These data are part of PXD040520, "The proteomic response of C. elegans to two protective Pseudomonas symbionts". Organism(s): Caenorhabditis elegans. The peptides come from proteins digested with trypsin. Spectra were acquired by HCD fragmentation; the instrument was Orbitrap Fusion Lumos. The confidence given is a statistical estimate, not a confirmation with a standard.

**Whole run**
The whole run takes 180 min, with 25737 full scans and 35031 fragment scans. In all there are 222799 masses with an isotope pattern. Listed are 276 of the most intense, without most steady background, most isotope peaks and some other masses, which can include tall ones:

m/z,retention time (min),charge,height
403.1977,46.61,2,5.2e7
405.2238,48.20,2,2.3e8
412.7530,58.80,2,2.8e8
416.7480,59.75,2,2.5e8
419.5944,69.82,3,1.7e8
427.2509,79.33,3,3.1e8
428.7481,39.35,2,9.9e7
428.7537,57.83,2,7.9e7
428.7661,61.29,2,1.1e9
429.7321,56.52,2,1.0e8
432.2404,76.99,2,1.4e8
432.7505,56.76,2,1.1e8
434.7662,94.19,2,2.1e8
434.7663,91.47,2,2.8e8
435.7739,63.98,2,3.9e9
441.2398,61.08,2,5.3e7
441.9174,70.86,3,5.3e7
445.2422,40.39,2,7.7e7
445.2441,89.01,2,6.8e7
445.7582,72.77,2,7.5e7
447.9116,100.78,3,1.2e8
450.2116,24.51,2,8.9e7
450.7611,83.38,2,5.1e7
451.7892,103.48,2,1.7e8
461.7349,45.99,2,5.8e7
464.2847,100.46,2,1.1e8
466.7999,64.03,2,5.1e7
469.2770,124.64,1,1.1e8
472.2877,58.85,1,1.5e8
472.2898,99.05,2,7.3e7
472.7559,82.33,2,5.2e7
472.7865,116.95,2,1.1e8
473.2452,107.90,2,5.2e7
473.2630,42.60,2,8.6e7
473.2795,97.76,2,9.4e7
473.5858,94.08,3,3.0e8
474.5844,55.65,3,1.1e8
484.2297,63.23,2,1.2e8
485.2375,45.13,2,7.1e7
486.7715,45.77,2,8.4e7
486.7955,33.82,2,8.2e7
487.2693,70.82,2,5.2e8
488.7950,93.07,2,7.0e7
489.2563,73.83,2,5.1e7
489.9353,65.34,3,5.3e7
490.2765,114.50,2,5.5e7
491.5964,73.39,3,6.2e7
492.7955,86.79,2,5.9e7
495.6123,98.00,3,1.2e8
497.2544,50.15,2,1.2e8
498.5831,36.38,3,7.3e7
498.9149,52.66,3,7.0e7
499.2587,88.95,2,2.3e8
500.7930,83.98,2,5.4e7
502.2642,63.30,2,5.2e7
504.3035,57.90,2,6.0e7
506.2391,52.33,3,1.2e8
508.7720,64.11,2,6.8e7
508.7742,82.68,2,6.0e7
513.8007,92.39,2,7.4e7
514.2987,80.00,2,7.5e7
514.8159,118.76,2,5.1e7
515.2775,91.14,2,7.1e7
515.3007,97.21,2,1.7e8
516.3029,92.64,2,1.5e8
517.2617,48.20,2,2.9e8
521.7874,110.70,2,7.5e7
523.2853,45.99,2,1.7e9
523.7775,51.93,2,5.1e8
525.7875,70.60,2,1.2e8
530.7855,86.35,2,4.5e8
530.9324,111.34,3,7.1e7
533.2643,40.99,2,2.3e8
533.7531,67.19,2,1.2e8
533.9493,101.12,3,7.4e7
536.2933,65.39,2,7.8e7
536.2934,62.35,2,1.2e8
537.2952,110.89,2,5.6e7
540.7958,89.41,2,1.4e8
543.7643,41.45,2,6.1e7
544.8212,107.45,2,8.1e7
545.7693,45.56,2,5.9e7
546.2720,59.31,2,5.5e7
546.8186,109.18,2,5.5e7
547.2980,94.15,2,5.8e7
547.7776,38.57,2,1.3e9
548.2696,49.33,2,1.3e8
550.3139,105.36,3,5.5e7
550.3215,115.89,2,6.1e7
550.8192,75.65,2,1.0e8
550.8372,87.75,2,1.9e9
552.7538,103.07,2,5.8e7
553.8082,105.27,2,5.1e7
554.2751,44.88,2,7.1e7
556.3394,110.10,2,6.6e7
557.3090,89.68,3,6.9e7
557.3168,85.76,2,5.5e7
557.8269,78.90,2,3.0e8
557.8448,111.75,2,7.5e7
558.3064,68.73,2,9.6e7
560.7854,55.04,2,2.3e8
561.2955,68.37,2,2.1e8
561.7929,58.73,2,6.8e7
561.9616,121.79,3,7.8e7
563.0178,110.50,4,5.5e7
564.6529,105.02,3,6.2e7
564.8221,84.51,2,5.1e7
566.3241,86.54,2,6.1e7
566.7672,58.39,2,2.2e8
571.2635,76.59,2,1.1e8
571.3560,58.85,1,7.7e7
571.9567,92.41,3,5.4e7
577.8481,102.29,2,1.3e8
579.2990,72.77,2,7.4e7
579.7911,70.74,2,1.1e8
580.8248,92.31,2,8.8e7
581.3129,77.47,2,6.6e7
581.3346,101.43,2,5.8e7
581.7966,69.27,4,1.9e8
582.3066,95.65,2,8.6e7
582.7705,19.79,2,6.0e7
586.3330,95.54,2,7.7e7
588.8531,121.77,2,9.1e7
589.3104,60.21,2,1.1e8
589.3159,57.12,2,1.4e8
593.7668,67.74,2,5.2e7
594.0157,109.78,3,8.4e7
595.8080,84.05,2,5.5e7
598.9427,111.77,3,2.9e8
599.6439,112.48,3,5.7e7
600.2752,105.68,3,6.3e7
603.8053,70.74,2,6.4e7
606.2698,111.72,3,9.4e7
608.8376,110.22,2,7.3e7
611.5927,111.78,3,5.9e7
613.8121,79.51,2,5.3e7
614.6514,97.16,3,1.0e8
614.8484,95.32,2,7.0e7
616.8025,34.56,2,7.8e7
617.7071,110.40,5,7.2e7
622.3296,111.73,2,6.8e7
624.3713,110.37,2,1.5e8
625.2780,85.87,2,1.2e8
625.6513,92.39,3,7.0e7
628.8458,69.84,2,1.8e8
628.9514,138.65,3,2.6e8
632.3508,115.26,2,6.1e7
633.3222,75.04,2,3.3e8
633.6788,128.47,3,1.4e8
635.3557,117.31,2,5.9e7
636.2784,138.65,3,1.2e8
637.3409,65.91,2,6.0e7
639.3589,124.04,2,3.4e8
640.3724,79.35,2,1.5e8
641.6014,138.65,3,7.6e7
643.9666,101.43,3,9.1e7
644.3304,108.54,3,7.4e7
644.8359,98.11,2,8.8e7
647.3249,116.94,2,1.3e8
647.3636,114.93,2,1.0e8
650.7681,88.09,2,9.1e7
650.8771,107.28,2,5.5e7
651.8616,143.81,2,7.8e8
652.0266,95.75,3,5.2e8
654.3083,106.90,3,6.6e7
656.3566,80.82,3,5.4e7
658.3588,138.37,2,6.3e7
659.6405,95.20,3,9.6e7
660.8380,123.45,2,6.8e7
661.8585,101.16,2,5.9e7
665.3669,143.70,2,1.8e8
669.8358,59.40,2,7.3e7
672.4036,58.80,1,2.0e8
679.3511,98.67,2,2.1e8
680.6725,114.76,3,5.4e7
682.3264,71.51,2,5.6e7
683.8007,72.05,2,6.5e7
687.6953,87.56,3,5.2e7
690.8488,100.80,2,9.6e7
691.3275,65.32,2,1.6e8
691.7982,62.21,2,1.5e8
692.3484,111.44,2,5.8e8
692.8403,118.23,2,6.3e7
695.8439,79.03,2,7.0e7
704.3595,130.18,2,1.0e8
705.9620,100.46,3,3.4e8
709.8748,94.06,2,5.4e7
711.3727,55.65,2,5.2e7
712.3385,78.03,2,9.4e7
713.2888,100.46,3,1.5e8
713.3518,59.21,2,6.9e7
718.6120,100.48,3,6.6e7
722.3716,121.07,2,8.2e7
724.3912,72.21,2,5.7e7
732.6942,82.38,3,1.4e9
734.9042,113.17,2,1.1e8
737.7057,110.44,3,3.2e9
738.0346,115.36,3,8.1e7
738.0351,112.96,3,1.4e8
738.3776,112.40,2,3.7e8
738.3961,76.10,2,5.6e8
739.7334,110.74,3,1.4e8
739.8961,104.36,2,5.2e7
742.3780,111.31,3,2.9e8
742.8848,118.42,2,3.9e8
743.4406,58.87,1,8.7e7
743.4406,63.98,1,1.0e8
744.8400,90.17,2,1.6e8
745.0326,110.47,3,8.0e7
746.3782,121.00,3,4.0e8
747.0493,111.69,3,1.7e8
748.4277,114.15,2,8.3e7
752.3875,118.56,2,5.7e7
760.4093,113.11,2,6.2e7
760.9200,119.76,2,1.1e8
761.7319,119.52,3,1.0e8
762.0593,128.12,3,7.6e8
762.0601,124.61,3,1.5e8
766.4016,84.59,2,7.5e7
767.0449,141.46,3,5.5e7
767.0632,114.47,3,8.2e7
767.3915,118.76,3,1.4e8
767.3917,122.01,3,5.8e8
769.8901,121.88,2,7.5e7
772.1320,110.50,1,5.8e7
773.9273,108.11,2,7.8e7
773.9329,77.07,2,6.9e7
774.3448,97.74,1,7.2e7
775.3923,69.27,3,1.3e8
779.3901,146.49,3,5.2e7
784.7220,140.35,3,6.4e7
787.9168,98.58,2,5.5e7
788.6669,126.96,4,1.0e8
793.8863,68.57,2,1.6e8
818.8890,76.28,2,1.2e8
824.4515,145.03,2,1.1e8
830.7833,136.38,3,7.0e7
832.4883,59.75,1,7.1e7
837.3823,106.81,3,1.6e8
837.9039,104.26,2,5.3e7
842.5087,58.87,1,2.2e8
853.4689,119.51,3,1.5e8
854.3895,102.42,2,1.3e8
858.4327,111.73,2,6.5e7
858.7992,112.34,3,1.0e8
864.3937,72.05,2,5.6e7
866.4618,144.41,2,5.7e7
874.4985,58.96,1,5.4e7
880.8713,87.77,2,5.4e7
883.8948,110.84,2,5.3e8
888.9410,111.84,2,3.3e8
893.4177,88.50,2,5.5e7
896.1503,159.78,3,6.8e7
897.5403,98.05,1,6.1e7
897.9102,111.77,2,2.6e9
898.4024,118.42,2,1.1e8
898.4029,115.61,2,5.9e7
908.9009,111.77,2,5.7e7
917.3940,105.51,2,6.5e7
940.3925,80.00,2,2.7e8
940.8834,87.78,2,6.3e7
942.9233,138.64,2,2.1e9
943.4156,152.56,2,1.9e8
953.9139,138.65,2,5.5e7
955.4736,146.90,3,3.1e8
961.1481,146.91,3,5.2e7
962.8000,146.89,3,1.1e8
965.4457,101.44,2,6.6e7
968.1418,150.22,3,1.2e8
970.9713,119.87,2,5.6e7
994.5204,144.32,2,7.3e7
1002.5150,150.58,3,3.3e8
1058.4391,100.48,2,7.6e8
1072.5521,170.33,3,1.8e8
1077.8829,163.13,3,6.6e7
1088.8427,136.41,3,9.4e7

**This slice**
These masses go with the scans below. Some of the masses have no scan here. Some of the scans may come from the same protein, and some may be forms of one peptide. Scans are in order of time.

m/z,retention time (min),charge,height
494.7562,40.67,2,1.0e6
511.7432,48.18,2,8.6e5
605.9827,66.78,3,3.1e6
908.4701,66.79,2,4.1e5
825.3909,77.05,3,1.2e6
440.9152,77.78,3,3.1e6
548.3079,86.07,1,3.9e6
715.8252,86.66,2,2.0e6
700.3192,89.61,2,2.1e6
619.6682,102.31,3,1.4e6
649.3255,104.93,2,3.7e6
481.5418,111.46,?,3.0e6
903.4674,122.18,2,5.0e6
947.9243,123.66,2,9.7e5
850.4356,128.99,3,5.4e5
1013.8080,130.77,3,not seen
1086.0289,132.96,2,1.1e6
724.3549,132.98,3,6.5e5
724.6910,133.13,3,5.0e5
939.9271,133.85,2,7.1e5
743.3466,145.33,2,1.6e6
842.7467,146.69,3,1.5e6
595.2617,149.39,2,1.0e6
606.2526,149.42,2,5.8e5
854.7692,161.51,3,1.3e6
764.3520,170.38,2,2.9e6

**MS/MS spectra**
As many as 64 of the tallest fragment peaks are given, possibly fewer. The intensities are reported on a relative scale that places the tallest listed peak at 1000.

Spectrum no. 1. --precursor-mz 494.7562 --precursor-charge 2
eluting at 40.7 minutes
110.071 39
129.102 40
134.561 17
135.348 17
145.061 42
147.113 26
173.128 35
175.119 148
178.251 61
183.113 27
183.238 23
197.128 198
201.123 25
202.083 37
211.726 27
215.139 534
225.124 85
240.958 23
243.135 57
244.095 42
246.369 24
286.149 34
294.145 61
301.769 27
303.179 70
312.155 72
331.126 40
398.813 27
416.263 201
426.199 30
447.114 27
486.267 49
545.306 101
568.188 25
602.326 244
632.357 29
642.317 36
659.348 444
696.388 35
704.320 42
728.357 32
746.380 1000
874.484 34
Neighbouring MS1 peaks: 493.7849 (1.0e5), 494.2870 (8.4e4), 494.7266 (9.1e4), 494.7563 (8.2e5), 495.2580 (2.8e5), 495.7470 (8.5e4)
Leading candidate: ELSGGELQR, 99%
Source protein: ABC transporter, class E (abce-1, Q9U2K8)
Matched peaks: 175.119: y1, 303.179: y2, 416.263: y3, 545.306: y4, 602.326: y5, 659.348: y6, 746.380: y7, 243.135: b2, 286.149: y2-NH3, 642.317: y6-NH3, 225.124: b2-H2O, 312.155: b3-H2O, 426.199: b5-H2O, 215.139: a2, 145.061: internal-SG, 173.128: internal-LS-CO, 183.113: internal-LS-H2O, 201.123: internal-LS, 202.083: internal-SGG, 244.095: internal-GGE, 331.126: internal-SGGE

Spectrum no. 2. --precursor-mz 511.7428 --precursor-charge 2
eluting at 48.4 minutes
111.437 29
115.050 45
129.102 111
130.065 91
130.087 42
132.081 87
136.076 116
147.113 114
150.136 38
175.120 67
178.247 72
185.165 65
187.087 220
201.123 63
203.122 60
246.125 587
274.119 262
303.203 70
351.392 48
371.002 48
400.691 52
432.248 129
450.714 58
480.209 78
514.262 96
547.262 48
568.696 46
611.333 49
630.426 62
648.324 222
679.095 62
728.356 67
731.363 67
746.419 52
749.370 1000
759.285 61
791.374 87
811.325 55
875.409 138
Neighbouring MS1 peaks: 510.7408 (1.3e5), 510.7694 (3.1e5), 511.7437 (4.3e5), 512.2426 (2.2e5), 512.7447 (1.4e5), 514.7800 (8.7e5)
Leading candidate: SWTTDEGVK, 99%
Source protein: peptidylprolyl isomerase (fkb-3, O16309)
Matched peaks: 147.113: y1, 303.203: y3, 432.248: y4, 648.324: y6, 749.370: y7, 274.119: b2, 129.102: y1-H2O, 130.087: y1-NH3, 731.363: y7-H2O, 759.285: b7-H2O, 246.125: a2

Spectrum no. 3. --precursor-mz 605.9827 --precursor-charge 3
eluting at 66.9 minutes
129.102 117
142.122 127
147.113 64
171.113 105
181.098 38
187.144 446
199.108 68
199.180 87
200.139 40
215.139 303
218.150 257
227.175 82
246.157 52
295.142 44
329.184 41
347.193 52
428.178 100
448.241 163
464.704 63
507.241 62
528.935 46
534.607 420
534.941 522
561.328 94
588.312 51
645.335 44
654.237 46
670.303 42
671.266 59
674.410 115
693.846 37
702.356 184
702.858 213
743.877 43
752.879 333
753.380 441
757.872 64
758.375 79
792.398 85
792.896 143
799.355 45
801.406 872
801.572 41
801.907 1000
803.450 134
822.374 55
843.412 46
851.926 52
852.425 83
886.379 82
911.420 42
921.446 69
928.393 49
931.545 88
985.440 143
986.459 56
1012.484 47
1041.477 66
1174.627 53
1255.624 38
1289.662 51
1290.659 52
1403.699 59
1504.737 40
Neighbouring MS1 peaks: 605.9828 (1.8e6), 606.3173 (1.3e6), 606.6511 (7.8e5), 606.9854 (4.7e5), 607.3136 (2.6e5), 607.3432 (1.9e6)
Leading candidate: ITPTNDNEKELLTEAK, 99%
Source protein: TPR_REGION domain-containing protein (rmd-2, Q8MQB5)
Matched peaks: 147.113: y1, 218.150: y2, 347.193: y3, 448.241: y4, 561.328: y5, 674.410: y6, 803.450: y7, 931.545: y8, 1174.627: y10, 1289.662: y11, 645.335: y11++, 1403.699: y12, 702.356: y12++, 1504.737: y13, 752.879: y13++, 801.406: y14++, 534.607: y14+++, 851.926: y15++, 215.139: b2, 1255.624: b11, 129.102: y1-H2O, 200.139: y2-H2O, 329.184: y3-H2O, 693.846: y12-NH3++, 743.877: y13-H2O++, 792.398: y14-H2O++, 792.896: y14-NH3++, 843.412: y15-NH3++, 187.144: a2, 171.113: internal-TP-CO, 181.098: internal-TP-H2O, 199.108: internal-TP, 199.180: internal-LL-CO, 227.175: internal-LL, 428.178: internal-PTND, 671.266: internal-PTNDNE, 534.941: y14+++ isotope, 702.858: y12++ isotope, 753.380: y13++ isotope, 801.907: y14++ isotope, 852.425: y15++ isotope, 1290.659: y11 isotope

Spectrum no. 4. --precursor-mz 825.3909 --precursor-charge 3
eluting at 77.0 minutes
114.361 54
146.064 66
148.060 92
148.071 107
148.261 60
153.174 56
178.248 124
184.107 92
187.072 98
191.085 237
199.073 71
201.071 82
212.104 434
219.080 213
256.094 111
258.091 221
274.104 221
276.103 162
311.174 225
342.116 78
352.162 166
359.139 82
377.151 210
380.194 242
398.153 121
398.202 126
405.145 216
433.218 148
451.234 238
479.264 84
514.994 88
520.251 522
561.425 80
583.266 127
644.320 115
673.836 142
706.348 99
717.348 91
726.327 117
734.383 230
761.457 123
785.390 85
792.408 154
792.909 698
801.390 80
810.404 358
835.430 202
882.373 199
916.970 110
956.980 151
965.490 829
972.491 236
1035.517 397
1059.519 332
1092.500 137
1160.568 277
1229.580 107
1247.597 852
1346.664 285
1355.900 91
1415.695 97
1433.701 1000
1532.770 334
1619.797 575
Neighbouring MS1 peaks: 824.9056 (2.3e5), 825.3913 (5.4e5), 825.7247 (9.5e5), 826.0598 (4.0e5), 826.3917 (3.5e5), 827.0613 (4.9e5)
Leading candidate: no peptide assigned

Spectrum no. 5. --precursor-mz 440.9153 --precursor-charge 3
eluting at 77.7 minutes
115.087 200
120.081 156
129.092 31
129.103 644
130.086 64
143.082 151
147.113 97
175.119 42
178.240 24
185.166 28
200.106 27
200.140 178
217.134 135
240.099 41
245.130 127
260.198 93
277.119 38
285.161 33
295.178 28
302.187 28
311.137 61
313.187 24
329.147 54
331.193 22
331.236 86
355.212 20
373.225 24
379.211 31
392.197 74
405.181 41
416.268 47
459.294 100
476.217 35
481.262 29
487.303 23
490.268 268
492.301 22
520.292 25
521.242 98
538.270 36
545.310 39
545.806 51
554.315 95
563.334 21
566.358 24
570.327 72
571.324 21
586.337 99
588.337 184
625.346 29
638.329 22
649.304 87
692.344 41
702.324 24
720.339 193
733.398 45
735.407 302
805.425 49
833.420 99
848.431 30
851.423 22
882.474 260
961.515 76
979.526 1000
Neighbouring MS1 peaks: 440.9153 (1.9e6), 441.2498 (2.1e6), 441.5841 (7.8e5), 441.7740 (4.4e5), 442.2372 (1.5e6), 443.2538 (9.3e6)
Leading candidate: AAAKPFFEQALK, 99%
Source protein: TPR_REGION domain-containing protein (rmd-2, Q8MQB5)
Matched peaks: 147.113: y1, 260.198: y2, 331.236: y3, 459.294: y4, 588.337: y5, 735.407: y6, 882.474: y7, 979.526: y8, 490.268: y8++, 554.315: y9++, 143.082: b2, 586.337: b6, 129.103: y1-H2O, 130.086: y1-NH3, 570.327: y5-H2O, 961.515: y8-H2O, 481.262: y8-H2O++, 545.310: y9-H2O++, 545.806: y9-NH3++, 285.161: b6-NH3++, 115.087: a2, 200.106: internal-QA, 200.140: internal-AK, 217.134: internal-PF-CO, 245.130: internal-PF, 277.119: internal-FE, 311.137: internal-EQA-H2O, 313.187: internal-QAL, 329.147: internal-EQA, 373.225: internal-KPF, 392.197: internal-PFF, 405.181: internal-FEQ, 476.217: internal-FEQA, 520.292: internal-KPFF, 521.242: internal-PFFE, 649.304: internal-PFFEQ, 720.339: internal-PFFEQA, 120.081: imm(F)

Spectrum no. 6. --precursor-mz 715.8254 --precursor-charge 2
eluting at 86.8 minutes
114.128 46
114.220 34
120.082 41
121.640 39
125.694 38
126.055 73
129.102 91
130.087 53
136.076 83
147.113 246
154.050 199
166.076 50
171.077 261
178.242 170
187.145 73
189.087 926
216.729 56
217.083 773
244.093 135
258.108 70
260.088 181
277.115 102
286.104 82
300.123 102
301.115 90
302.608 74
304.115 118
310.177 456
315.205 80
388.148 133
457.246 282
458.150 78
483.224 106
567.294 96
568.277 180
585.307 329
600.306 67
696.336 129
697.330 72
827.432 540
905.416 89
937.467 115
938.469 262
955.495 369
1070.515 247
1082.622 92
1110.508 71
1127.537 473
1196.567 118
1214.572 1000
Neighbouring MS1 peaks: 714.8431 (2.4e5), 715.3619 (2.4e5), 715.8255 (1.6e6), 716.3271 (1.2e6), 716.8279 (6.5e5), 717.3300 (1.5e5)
Leading candidate: SESGDQLEQFYK, 99%
Source protein: peptidylprolyl isomerase (fkb-3, O16309)
Matched peaks: 147.113: y1, 310.177: y2, 457.246: y3, 585.307: y4, 827.432: y6, 955.495: y7, 1070.515: y8, 1127.537: y9, 1214.572: y10, 217.083: b2, 304.115: b3, 129.102: y1-H2O, 130.087: y1-NH3, 567.294: y4-H2O, 568.277: y4-NH3, 696.336: y5-H2O, 938.469: y7-NH3, 1110.508: y9-NH3, 1196.567: y10-H2O, 286.104: b3-H2O, 458.150: b5-H2O, 189.087: a2, 244.093: internal-DQ, 258.108: internal-EQ, 260.088: internal-SGD, 301.115: internal-GDQ, 388.148: internal-SGDQ, 120.082: imm(F), 136.076: imm(Y)

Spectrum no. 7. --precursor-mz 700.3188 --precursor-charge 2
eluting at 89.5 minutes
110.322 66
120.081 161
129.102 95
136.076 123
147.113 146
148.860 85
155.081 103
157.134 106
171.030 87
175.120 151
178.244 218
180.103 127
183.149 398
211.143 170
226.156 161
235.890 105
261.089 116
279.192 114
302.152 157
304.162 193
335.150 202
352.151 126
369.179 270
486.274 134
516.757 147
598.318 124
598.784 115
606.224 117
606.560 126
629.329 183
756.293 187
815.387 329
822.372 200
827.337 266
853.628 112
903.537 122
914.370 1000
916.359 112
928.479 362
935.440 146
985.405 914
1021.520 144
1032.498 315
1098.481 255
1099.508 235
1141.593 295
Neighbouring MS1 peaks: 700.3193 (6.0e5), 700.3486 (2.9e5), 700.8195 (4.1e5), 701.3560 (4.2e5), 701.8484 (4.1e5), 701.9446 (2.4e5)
Leading candidate: FGPLASAYEEC(+57.02)R, 99%
Source protein: Dipeptidyl peptidase 3 (dpt-1, G5ECW7)
Matched peaks: 175.120: y1, 335.150: y2, 756.293: y5, 827.337: y6, 914.370: y7, 985.405: y8, 1098.481: y9, 302.152: b3, 486.274: b5, 120.081: imm(F), 136.076: imm(Y)

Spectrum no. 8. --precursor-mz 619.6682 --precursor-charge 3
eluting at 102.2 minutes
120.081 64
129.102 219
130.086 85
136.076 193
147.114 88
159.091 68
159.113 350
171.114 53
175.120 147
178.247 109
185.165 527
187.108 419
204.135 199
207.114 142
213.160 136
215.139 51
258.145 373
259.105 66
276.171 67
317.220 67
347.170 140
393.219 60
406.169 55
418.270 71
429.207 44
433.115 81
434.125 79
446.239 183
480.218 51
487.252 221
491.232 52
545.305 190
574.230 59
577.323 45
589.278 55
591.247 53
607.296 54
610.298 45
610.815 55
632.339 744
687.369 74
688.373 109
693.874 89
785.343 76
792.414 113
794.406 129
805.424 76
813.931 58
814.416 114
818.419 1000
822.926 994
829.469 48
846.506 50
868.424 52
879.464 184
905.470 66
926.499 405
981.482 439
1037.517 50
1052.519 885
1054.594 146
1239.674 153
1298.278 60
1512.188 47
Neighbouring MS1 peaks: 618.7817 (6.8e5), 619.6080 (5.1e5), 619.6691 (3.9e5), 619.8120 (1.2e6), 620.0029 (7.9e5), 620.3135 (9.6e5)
Leading candidate: VIGSNFGQKPYTFTLGK, 99%
Source protein: peptidylprolyl isomerase (fkb-3, O16309)
Matched peaks: 147.114: y1, 204.135: y2, 317.220: y3, 159.113: y3++, 418.270: y4, 926.499: y8, 1054.594: y9, 1239.674: y11, 693.874: y12++, 794.406: y14++, 822.926: y15++, 879.464: y16++, 213.160: b2, 129.102: y1-H2O, 130.086: y1-NH3, 187.108: y2-NH3, 814.416: y15-NH3++, 185.165: a2, 171.114: internal-IG, 215.139: internal-TL, 258.145: internal-IGS, 259.105: internal-GSN, 406.169: internal-GSNF, 120.081: imm(F), 136.076: imm(Y)

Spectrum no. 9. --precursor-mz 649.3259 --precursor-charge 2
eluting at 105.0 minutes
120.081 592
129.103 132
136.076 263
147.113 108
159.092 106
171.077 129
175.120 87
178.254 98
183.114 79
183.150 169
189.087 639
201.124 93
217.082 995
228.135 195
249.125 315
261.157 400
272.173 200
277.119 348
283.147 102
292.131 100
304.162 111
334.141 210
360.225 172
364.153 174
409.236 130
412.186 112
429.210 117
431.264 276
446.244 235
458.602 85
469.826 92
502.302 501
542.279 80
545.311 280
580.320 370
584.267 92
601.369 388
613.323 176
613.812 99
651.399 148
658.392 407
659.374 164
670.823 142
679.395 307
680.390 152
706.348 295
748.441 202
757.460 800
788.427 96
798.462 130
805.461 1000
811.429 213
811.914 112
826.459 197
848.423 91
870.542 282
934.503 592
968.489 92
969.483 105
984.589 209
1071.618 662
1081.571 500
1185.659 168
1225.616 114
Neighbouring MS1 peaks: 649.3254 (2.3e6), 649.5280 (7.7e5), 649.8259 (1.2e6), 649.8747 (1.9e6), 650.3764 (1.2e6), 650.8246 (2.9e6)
Leading candidate: SEFEGFVAAVNK, 99%
Source protein: Dipeptidyl peptidase 3 (dpt-1, G5ECW7)
Matched peaks: 147.113: y1, 261.157: y2, 360.225: y3, 431.264: y4, 502.302: y5, 601.369: y6, 748.441: y7, 805.461: y8, 934.503: y9, 1081.571: y10, 217.082: b2, 364.153: b3, 129.103: y1-H2O, 788.427: y8-NH3, 189.087: a2, 249.125: internal-EF-CO, 277.119: internal-EF, 334.141: internal-FEG, 120.081: imm(F)
Looks chimeric with: INSNLVLEQLR/2 at m/z 649.87, with 175.120: y1, 228.135: b2, 429.210: b4, 658.392: y5, 757.460: y6, 870.542: y7, 984.589: y8, 1071.618: y9, 1185.659: y10

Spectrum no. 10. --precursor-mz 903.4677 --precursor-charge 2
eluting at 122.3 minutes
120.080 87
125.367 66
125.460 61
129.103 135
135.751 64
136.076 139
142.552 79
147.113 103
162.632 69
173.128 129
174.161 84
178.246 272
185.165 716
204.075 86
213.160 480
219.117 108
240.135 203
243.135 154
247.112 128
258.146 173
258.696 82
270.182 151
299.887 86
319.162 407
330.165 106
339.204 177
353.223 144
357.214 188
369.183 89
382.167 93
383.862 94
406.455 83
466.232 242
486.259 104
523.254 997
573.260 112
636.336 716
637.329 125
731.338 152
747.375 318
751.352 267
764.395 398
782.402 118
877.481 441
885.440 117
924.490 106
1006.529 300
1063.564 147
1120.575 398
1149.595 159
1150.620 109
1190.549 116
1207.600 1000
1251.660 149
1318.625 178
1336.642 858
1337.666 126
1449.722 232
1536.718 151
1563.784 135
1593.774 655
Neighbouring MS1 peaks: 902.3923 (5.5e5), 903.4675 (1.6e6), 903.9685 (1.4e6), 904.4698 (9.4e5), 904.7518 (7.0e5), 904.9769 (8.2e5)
Leading candidate: VIGSLESNELQLGFGDK, 99%
Source protein: Dipeptidyl peptidase 3 (dpt-1, G5ECW7)
Matched peaks: 147.113: y1, 319.162: y3, 466.232: y4, 523.254: y5, 636.336: y6, 764.395: y7, 877.481: y8, 1006.529: y9, 1120.575: y10, 1207.600: y11, 1336.642: y12, 1449.722: y13, 1593.774: y15, 213.160: b2, 270.182: b3, 357.214: b4, 129.103: y1-H2O, 747.375: y7-NH3, 1318.625: y12-H2O, 339.204: b4-H2O, 782.402: b8-H2O, 185.165: a2, 240.135: internal-IGS-H2O, 243.135: internal-LE, 258.146: internal-IGS, 330.165: internal-SLE, 120.080: imm(F)

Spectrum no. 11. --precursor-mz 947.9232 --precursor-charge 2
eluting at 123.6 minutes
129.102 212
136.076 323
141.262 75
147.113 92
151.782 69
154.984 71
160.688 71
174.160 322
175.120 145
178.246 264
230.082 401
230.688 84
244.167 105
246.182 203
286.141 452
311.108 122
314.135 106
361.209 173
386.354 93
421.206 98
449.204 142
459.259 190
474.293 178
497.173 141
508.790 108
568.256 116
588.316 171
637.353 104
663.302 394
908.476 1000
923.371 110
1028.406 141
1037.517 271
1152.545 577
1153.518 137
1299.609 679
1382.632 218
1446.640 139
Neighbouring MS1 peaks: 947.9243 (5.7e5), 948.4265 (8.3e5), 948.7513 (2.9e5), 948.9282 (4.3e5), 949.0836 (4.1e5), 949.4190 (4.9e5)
Leading candidate: ADVYM(+15.99)FDEPSSYLDVK, 99%
Source protein: ABC transporter, class E (abce-1, Q9U2K8)
Matched peaks: 147.113: y1, 246.182: y2, 361.209: y3, 474.293: y4, 637.353: y5, 908.476: y8, 1037.517: y9, 1152.545: y10, 1299.609: y11, 1446.640: y12, 286.141: b3, 449.204: b4, 129.102: y1-H2O, 568.256: y10-NH3++, 421.206: a4, 311.108: internal-YM(+15.99), 314.135: internal-EPS, 663.302: internal-PSSYLD, 136.076: imm(Y)

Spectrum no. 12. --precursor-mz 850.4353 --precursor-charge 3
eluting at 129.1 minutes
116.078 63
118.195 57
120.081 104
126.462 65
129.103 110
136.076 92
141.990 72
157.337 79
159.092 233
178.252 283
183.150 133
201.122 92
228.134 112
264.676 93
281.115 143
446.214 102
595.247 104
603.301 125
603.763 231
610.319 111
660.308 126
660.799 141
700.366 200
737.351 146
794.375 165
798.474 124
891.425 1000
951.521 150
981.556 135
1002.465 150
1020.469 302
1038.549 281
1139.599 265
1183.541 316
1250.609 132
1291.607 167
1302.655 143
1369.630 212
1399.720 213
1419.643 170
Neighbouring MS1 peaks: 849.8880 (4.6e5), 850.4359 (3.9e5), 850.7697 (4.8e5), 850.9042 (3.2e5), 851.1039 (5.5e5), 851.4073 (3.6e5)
Leading candidate: VKDIITGAPIATWYEPGETWSSK, 90%
Source protein: Dipeptidyl peptidase 3 (dpt-1, G5ECW7)
Matched peaks: 737.351: y6, 794.375: y7, 891.425: y8, 446.214: y8++, 1020.469: y9, 1183.541: y10, 1369.630: y11, 798.474: b8, 129.103: y1-H2O, 1002.465: y9-H2O, 136.076: imm(Y), 159.092: imm(W)

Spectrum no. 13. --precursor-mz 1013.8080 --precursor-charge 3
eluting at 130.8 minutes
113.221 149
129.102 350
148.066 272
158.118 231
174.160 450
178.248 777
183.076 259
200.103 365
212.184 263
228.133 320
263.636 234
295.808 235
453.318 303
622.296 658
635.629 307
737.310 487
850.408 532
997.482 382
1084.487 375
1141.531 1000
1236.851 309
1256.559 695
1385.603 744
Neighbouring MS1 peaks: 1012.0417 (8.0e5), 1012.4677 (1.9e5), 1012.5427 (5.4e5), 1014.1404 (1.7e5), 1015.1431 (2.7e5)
Leading candidate: AQAGDTLHQQYTLNLEDGSFIDSSWSR, 90%
Source protein: peptidylprolyl isomerase (fkb-3, O16309)
Matched peaks: 622.296: y5, 850.408: y7, 997.482: y8, 1141.531: y10, 1256.559: y11, 1385.603: y12, 200.103: b2, 183.076: b2-NH3, 228.133: internal-LN

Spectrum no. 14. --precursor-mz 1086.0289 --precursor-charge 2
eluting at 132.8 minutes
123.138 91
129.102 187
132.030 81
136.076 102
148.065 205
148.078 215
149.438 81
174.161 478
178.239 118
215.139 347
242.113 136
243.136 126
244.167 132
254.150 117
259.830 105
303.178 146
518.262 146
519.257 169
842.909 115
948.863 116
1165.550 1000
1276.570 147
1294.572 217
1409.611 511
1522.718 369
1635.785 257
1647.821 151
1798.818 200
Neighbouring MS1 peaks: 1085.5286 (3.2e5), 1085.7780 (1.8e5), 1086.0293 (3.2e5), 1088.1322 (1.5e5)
Leading candidate: TASLYLIDEPSAYLDSEQR, 90%
Source protein: ABC transporter, class E (abce-1, Q9U2K8)
Matched peaks: 303.178: y2, 519.257: y4, 1165.550: y10, 1294.572: y11, 1409.611: y12, 1522.718: y13, 1635.785: y14, 1798.818: y15, 1276.570: y11-H2O, 242.113: b3-H2O, 518.262: b5-H2O, 136.076: imm(Y)

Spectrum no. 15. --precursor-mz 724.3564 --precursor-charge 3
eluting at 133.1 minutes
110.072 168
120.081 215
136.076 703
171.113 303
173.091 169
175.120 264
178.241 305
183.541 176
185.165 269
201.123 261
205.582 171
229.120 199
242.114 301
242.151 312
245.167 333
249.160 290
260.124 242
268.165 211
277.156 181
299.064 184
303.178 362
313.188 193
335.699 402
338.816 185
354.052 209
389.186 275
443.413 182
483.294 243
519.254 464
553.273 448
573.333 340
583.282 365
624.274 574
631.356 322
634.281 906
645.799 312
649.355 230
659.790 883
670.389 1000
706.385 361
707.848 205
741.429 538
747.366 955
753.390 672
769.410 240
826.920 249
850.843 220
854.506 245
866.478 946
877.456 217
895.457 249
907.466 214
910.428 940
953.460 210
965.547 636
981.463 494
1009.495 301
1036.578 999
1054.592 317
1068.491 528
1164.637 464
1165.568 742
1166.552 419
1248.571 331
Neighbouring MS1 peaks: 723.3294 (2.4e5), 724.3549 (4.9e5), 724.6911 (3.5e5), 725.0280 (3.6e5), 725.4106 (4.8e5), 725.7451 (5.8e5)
The same neutral mass as scan 14, at another charge and at about the same time. The peaks in common include scan 14's y2, y4 and y10.
Leading candidate: TASLYLIDEPSAYLDSEQR, 99%
Source protein: ABC transporter, class E (abce-1, Q9U2K8)
Matched peaks: 175.120: y1, 303.178: y2, 519.254: y4, 634.281: y5, 747.366: y6, 910.428: y7, 981.463: y8, 1068.491: y9, 1165.568: y10, 583.282: y10++, 173.091: b2, 260.124: b3, 649.355: b6, 877.456: b8, 242.114: b3-H2O, 631.356: b6-H2O, 136.076: imm(Y)

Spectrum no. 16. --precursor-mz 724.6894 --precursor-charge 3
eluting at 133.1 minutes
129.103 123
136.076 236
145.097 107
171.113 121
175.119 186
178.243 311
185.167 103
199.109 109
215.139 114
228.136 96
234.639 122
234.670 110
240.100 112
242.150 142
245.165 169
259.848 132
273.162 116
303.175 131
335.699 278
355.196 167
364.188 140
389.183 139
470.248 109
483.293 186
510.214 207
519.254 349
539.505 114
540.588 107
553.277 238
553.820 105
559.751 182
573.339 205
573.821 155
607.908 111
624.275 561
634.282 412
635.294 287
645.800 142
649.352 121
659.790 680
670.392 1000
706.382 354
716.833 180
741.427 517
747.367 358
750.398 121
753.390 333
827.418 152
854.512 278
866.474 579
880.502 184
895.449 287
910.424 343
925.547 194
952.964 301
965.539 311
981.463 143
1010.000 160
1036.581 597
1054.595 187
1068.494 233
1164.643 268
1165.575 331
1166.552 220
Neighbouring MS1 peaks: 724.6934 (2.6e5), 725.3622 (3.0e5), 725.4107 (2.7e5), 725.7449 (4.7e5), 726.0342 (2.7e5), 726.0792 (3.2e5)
Leading candidate: TASLYLIDEPSAYLDSEQR as its M+1 isotope, 99%
Source protein: ABC transporter, class E (abce-1, Q9U2K8)
Matched peaks: 175.119: y1, 303.175: y2, 519.254: y4, 634.282: y5, 747.367: y6, 910.424: y7, 981.463: y8, 1068.494: y9, 649.352: b6, 355.196: b4-H2O, 145.097: a2, 136.076: imm(Y)

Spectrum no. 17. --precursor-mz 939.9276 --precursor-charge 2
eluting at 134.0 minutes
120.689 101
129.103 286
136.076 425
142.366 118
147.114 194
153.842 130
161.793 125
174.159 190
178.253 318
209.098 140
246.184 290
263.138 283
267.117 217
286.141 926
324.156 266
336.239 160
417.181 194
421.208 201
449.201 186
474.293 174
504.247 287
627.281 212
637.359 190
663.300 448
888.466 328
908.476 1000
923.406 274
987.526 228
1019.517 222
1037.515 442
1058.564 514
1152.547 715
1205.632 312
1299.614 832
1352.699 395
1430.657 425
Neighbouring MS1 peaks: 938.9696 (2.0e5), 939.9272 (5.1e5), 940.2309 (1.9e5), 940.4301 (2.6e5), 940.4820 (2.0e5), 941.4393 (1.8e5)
Compared with scan 11, the neutral mass is about 15.99 Da lighter. Recurring here: that scan's y1, y2, y4, y5, y8, y9, y10 and y11. Shifted by that mass: that scan's y12 to 1430.657.
Leading candidate: ADVYMFDEPSSYLDVK, 99%
Source protein: ABC transporter, class E (abce-1, Q9U2K8)
Matched peaks: 147.114: y1, 246.184: y2, 474.293: y4, 637.359: y5, 908.476: y8, 1037.515: y9, 1152.547: y10, 1299.614: y11, 1430.657: y12, 286.141: b3, 449.201: b4, 129.103: y1-H2O, 1019.517: y9-H2O, 421.208: a4, 263.138: internal-VY, 663.300: internal-PSSYLD, 136.076: imm(Y)

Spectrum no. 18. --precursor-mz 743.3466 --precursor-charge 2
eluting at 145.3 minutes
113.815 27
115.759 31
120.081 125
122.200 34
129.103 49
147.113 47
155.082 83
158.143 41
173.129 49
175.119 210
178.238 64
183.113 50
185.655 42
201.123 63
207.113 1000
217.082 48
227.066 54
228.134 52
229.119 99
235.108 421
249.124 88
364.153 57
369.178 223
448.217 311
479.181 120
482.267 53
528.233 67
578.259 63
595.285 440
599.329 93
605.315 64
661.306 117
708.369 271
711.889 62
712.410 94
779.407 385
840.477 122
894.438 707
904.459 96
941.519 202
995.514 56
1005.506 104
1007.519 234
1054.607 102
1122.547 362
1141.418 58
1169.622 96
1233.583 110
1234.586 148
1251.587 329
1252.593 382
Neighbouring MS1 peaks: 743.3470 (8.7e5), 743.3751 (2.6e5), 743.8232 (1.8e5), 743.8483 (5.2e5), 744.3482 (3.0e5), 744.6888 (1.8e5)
Leading candidate: SFEDLDALFGTDR, 99%
Source protein: TPR_REGION domain-containing protein (rmd-2, Q8MQB5)
Matched peaks: 175.119: y1, 448.217: y4, 595.285: y5, 708.369: y6, 779.407: y7, 894.438: y8, 1007.519: y9, 1122.547: y10, 1251.587: y11, 235.108: b2, 364.153: b3, 479.181: b4, 578.259: y5-NH3, 1233.583: y11-H2O, 207.113: a2, 201.123: internal-DL-CO, 217.082: internal-TD, 229.119: internal-DL, 120.081: imm(F), 1234.586: y11-H2O isotope, 1252.593: y11 isotope

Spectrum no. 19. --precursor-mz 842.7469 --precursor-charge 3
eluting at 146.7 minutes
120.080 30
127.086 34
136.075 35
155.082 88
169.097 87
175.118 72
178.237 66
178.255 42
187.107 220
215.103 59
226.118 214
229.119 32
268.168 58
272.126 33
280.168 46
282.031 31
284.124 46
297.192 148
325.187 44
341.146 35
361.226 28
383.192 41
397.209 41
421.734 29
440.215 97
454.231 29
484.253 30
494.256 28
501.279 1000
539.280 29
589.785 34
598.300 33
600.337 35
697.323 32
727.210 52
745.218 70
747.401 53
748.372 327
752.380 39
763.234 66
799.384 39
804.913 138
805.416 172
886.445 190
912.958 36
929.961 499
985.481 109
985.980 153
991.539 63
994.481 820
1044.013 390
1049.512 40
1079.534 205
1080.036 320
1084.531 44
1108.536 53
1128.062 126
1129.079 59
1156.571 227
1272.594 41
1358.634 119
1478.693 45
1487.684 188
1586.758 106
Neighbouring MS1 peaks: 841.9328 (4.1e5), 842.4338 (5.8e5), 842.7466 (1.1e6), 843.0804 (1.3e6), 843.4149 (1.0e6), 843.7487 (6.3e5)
Leading candidate: DVGPAVESYIGFIENYRDPAGTR, 99%
Source protein: Dipeptidyl peptidase 3 (dpt-1, G5ECW7)
Matched peaks: 175.118: y1, 501.279: y5, 1049.512: y9, 589.785: y10++, 748.372: y13++, 804.913: y14++, 886.445: y15++, 929.961: y16++, 994.481: y17++, 1044.013: y18++, 1079.534: y19++, 1128.062: y20++, 752.380: y20+++, 1156.571: y21++, 215.103: b2, 272.126: b3, 440.215: b5, 539.280: b6, 484.253: y5-NH3, 598.300: y6-H2O, 1478.693: y13-NH3, 985.481: y17-H2O++, 187.107: a2, 127.086: internal-GP-CO, 155.082: internal-GP, 169.097: internal-PA, 226.118: internal-GPA, 229.119: internal-VE, 268.168: internal-PAV, 284.124: internal-DPA, 325.187: internal-VGPA, 341.146: internal-DPAG, 397.209: internal-PAVE, 120.080: imm(F), 136.075: imm(Y), 805.416: y14++ isotope, 985.980: y17-H2O++ isotope, 1080.036: y19++ isotope

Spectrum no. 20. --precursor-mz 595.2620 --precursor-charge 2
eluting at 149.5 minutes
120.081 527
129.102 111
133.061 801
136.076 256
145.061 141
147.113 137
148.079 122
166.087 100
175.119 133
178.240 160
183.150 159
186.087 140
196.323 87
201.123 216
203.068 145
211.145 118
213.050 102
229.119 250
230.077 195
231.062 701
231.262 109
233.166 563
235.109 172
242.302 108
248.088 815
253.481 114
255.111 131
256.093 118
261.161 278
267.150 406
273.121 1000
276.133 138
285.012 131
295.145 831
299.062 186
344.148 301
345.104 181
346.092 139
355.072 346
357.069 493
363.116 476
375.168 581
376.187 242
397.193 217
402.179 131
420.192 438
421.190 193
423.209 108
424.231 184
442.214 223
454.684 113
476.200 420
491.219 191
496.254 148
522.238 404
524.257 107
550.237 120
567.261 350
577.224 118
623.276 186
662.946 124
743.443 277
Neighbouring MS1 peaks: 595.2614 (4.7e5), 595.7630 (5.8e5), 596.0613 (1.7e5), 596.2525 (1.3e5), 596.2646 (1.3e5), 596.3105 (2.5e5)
Leading candidate: SGQFFFLDDN, 99%
Source protein: ABC transporter, class E (abce-1, Q9U2K8)
Matched peaks: 133.061: y1, 248.088: y2, 363.116: y3, 476.200: y4, 623.276: y5, 145.061: b2, 273.121: b3, 420.192: b4, 567.261: b5, 230.077: y2-H2O, 231.062: y2-NH3, 345.104: y3-H2O, 346.092: y3-NH3, 255.111: b3-H2O, 256.093: b3-NH3, 402.179: b4-H2O, 550.237: b5-NH3, 186.087: internal-GQ, 201.123: internal-LD-CO, 229.119: internal-LD, 233.166: internal-FL-CO, 261.161: internal-FL, 267.150: internal-FF-CO, 295.145: internal-FF, 344.148: internal-LDD, 376.187: internal-FLD, 442.214: internal-FFF, 491.219: internal-FLDD, 120.081: imm(F)

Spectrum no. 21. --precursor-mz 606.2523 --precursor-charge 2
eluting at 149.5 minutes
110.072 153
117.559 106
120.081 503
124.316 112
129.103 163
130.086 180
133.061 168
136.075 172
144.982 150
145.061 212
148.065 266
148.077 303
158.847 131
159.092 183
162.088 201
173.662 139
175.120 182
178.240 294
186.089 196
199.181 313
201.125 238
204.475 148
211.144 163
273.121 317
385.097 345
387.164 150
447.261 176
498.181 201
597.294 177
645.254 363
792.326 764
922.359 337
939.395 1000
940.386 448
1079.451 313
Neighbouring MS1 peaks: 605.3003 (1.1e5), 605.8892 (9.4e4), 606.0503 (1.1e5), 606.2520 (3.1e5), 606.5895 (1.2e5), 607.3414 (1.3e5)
Compared with scan 20, this peptide measures about 21.98 Da heavier. Recurring here: that scan's b2, b3 and y1. Shifted by that mass: scan 20's y3 to 385.097, y4 to 498.181, y5 to 645.254.
Leading candidate: SGQFFFLDDN, carrying a sodium ion in place of a proton (+21.982 Da) at an undetermined site, 90%
Source protein: ABC transporter, class E (abce-1, Q9U2K8)
Matched peaks: 133.061: y1, 385.097: y3, 498.181: y4, 645.254: y5, 792.326: y6, 939.395: y7, 145.061: b2, 273.121: b3, 1079.451: b9, 922.359: y7-NH3, 186.089: internal-GQ, 120.081: imm(F)

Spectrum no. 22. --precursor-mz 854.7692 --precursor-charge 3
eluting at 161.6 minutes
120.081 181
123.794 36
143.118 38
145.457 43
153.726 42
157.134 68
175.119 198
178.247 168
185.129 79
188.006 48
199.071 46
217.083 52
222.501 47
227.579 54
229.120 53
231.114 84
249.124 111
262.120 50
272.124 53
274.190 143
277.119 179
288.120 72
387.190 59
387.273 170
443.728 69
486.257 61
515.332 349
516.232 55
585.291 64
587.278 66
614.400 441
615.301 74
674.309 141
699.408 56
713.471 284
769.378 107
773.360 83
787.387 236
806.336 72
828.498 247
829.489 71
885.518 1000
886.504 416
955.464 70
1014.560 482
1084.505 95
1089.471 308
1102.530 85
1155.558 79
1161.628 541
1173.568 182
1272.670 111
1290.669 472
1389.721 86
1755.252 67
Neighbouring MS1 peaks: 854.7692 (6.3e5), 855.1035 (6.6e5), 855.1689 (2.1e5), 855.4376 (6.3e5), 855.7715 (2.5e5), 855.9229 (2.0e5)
Leading candidate: LASSEEGIVSEAVEFEGDVVQIVR, 99%
Source protein: Dipeptidyl peptidase 3 (dpt-1, G5ECW7)
Matched peaks: 175.119: y1, 274.190: y2, 387.273: y3, 515.332: y4, 614.400: y5, 713.471: y6, 828.498: y7, 885.518: y8, 1014.560: y9, 1161.628: y10, 1290.669: y11, 185.129: b2, 787.387: b8, 1102.530: b11, 1173.568: b12, 1272.670: y11-H2O, 769.378: b8-H2O, 1155.558: b12-H2O, 157.134: a2, 199.071: internal-SE-H2O, 217.083: internal-SE, 229.120: internal-VE, 249.124: internal-EF-CO, 272.124: internal-GDV, 277.119: internal-EF, 288.120: internal-SEA, 387.190: internal-VSEA, 120.081: imm(F)

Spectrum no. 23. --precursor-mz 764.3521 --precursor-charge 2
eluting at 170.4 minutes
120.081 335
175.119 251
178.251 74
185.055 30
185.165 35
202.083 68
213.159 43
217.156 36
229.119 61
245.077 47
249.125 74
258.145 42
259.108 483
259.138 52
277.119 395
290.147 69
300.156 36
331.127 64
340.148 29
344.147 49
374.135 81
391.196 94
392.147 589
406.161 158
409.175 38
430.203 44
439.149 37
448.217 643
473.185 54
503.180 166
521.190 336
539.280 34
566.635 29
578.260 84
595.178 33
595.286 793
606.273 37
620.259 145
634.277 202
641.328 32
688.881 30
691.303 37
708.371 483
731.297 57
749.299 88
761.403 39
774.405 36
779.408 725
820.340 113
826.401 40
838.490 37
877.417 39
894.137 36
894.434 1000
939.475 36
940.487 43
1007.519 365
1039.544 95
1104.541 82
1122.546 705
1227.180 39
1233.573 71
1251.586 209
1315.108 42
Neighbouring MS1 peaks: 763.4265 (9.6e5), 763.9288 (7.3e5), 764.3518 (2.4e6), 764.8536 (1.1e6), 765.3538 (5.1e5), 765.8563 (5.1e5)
Against scan 18, the neutral mass is about 42.01 Da heavier. Shared peaks include that scan's y4, y5, y6, y7, y8, y9, y10 and y11. Moved by the same mass: scan 18's b2 to 277.119, b3 to 406.161, b4 to 521.190.
Leading candidate: (+42.01)-SFEDLDALFGTDR, 99%
Source protein: TPR_REGION domain-containing protein (rmd-2, Q8MQB5)
Matched peaks: 175.119: y1, 290.147: y2, 391.196: y3, 448.217: y4, 595.286: y5, 708.371: y6, 779.408: y7, 894.434: y8, 1007.519: y9, 1122.546: y10, 1251.586: y11, 277.119: b2, 406.161: b3, 521.190: b4, 634.277: b5, 749.299: b6, 820.340: b7, 430.203: y4-H2O, 578.260: y5-NH3, 761.403: y7-H2O, 1104.541: y10-H2O, 1233.573: y11-H2O, 259.108: b2-H2O, 503.180: b4-H2O, 731.297: b6-H2O, 249.125: a2, 229.119: internal-DL, 245.077: internal-ED, 300.156: internal-LDA, 344.147: internal-DLD, 374.135: internal-FED-H2O, 392.147: internal-FED, 120.081: imm(F)

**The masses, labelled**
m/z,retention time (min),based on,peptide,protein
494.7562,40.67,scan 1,ELSGGELQR,abce-1
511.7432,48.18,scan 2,SWTTDEGVK,fkb-3
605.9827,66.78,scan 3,ITPTNDNEKELLTEAK,rmd-2
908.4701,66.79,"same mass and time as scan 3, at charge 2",ITPTNDNEKELLTEAK,rmd-2
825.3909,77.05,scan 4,unknown,-
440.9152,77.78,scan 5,AAAKPFFEQALK,rmd-2
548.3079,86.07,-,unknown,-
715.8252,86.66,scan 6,SESGDQLEQFYK,fkb-3
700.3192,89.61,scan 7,FGPLASAYEEC(+57.02)R,dpt-1
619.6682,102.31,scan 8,VIGSNFGQKPYTFTLGK,fkb-3
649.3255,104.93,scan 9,SEFEGFVAAVNK,dpt-1
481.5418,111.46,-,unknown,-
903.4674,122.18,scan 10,VIGSLESNELQLGFGDK,dpt-1
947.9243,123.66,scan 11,ADVYM(+15.99)FDEPSSYLDVK,abce-1
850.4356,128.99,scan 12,VKDIITGAPIATWYEPGETWSSK,dpt-1
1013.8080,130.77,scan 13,AQAGDTLHQQYTLNLEDGSFIDSSWSR,fkb-3
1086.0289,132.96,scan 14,TASLYLIDEPSAYLDSEQR,abce-1
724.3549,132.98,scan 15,TASLYLIDEPSAYLDSEQR,abce-1
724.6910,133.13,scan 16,TASLYLIDEPSAYLDSEQR as its M+1 isotope,abce-1
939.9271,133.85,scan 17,ADVYMFDEPSSYLDVK,abce-1
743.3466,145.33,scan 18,SFEDLDALFGTDR,rmd-2
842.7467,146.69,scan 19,DVGPAVESYIGFIENYRDPAGTR,dpt-1
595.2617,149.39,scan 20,SGQFFFLDDN,abce-1
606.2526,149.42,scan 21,SGQFFFLDDN with a sodium ion in place of a proton (+21.982 Da); the site is not settled,abce-1
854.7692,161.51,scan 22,LASSEEGIVSEAVEFEGDVVQIVR,dpt-1
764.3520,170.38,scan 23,(+42.01)-SFEDLDALFGTDR,rmd-2

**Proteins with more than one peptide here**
- Scans 1, 11, 14, 15, 16, 17, 20 and 21: 4 peptides of ABC transporter, class E (abce-1, Q9U2K8). These scans cover residues 246-261, 471-479, 489-507 and 601-610 of its 610 residues.
- Scans 2, 6, 8 and 13: 4 peptides of peptidylprolyl isomerase (fkb-3, O16309). These scans cover residues 21-29, 45-56, 64-80 and 163-189 of its 261 residues.
- Scans 3, 5, 18 and 23: 3 peptides of TPR_REGION domain-containing protein (rmd-2, Q8MQB5). These scans cover residues 155-167 and 345-372 of its 378 residues.
- Scans 7, 9, 10, 12, 19 and 22: 6 peptides of Dipeptidyl peptidase 3 (dpt-1, G5ECW7). These scans cover residues 188-204, 254-277, 332-366 and 502-536 of its 745 residues.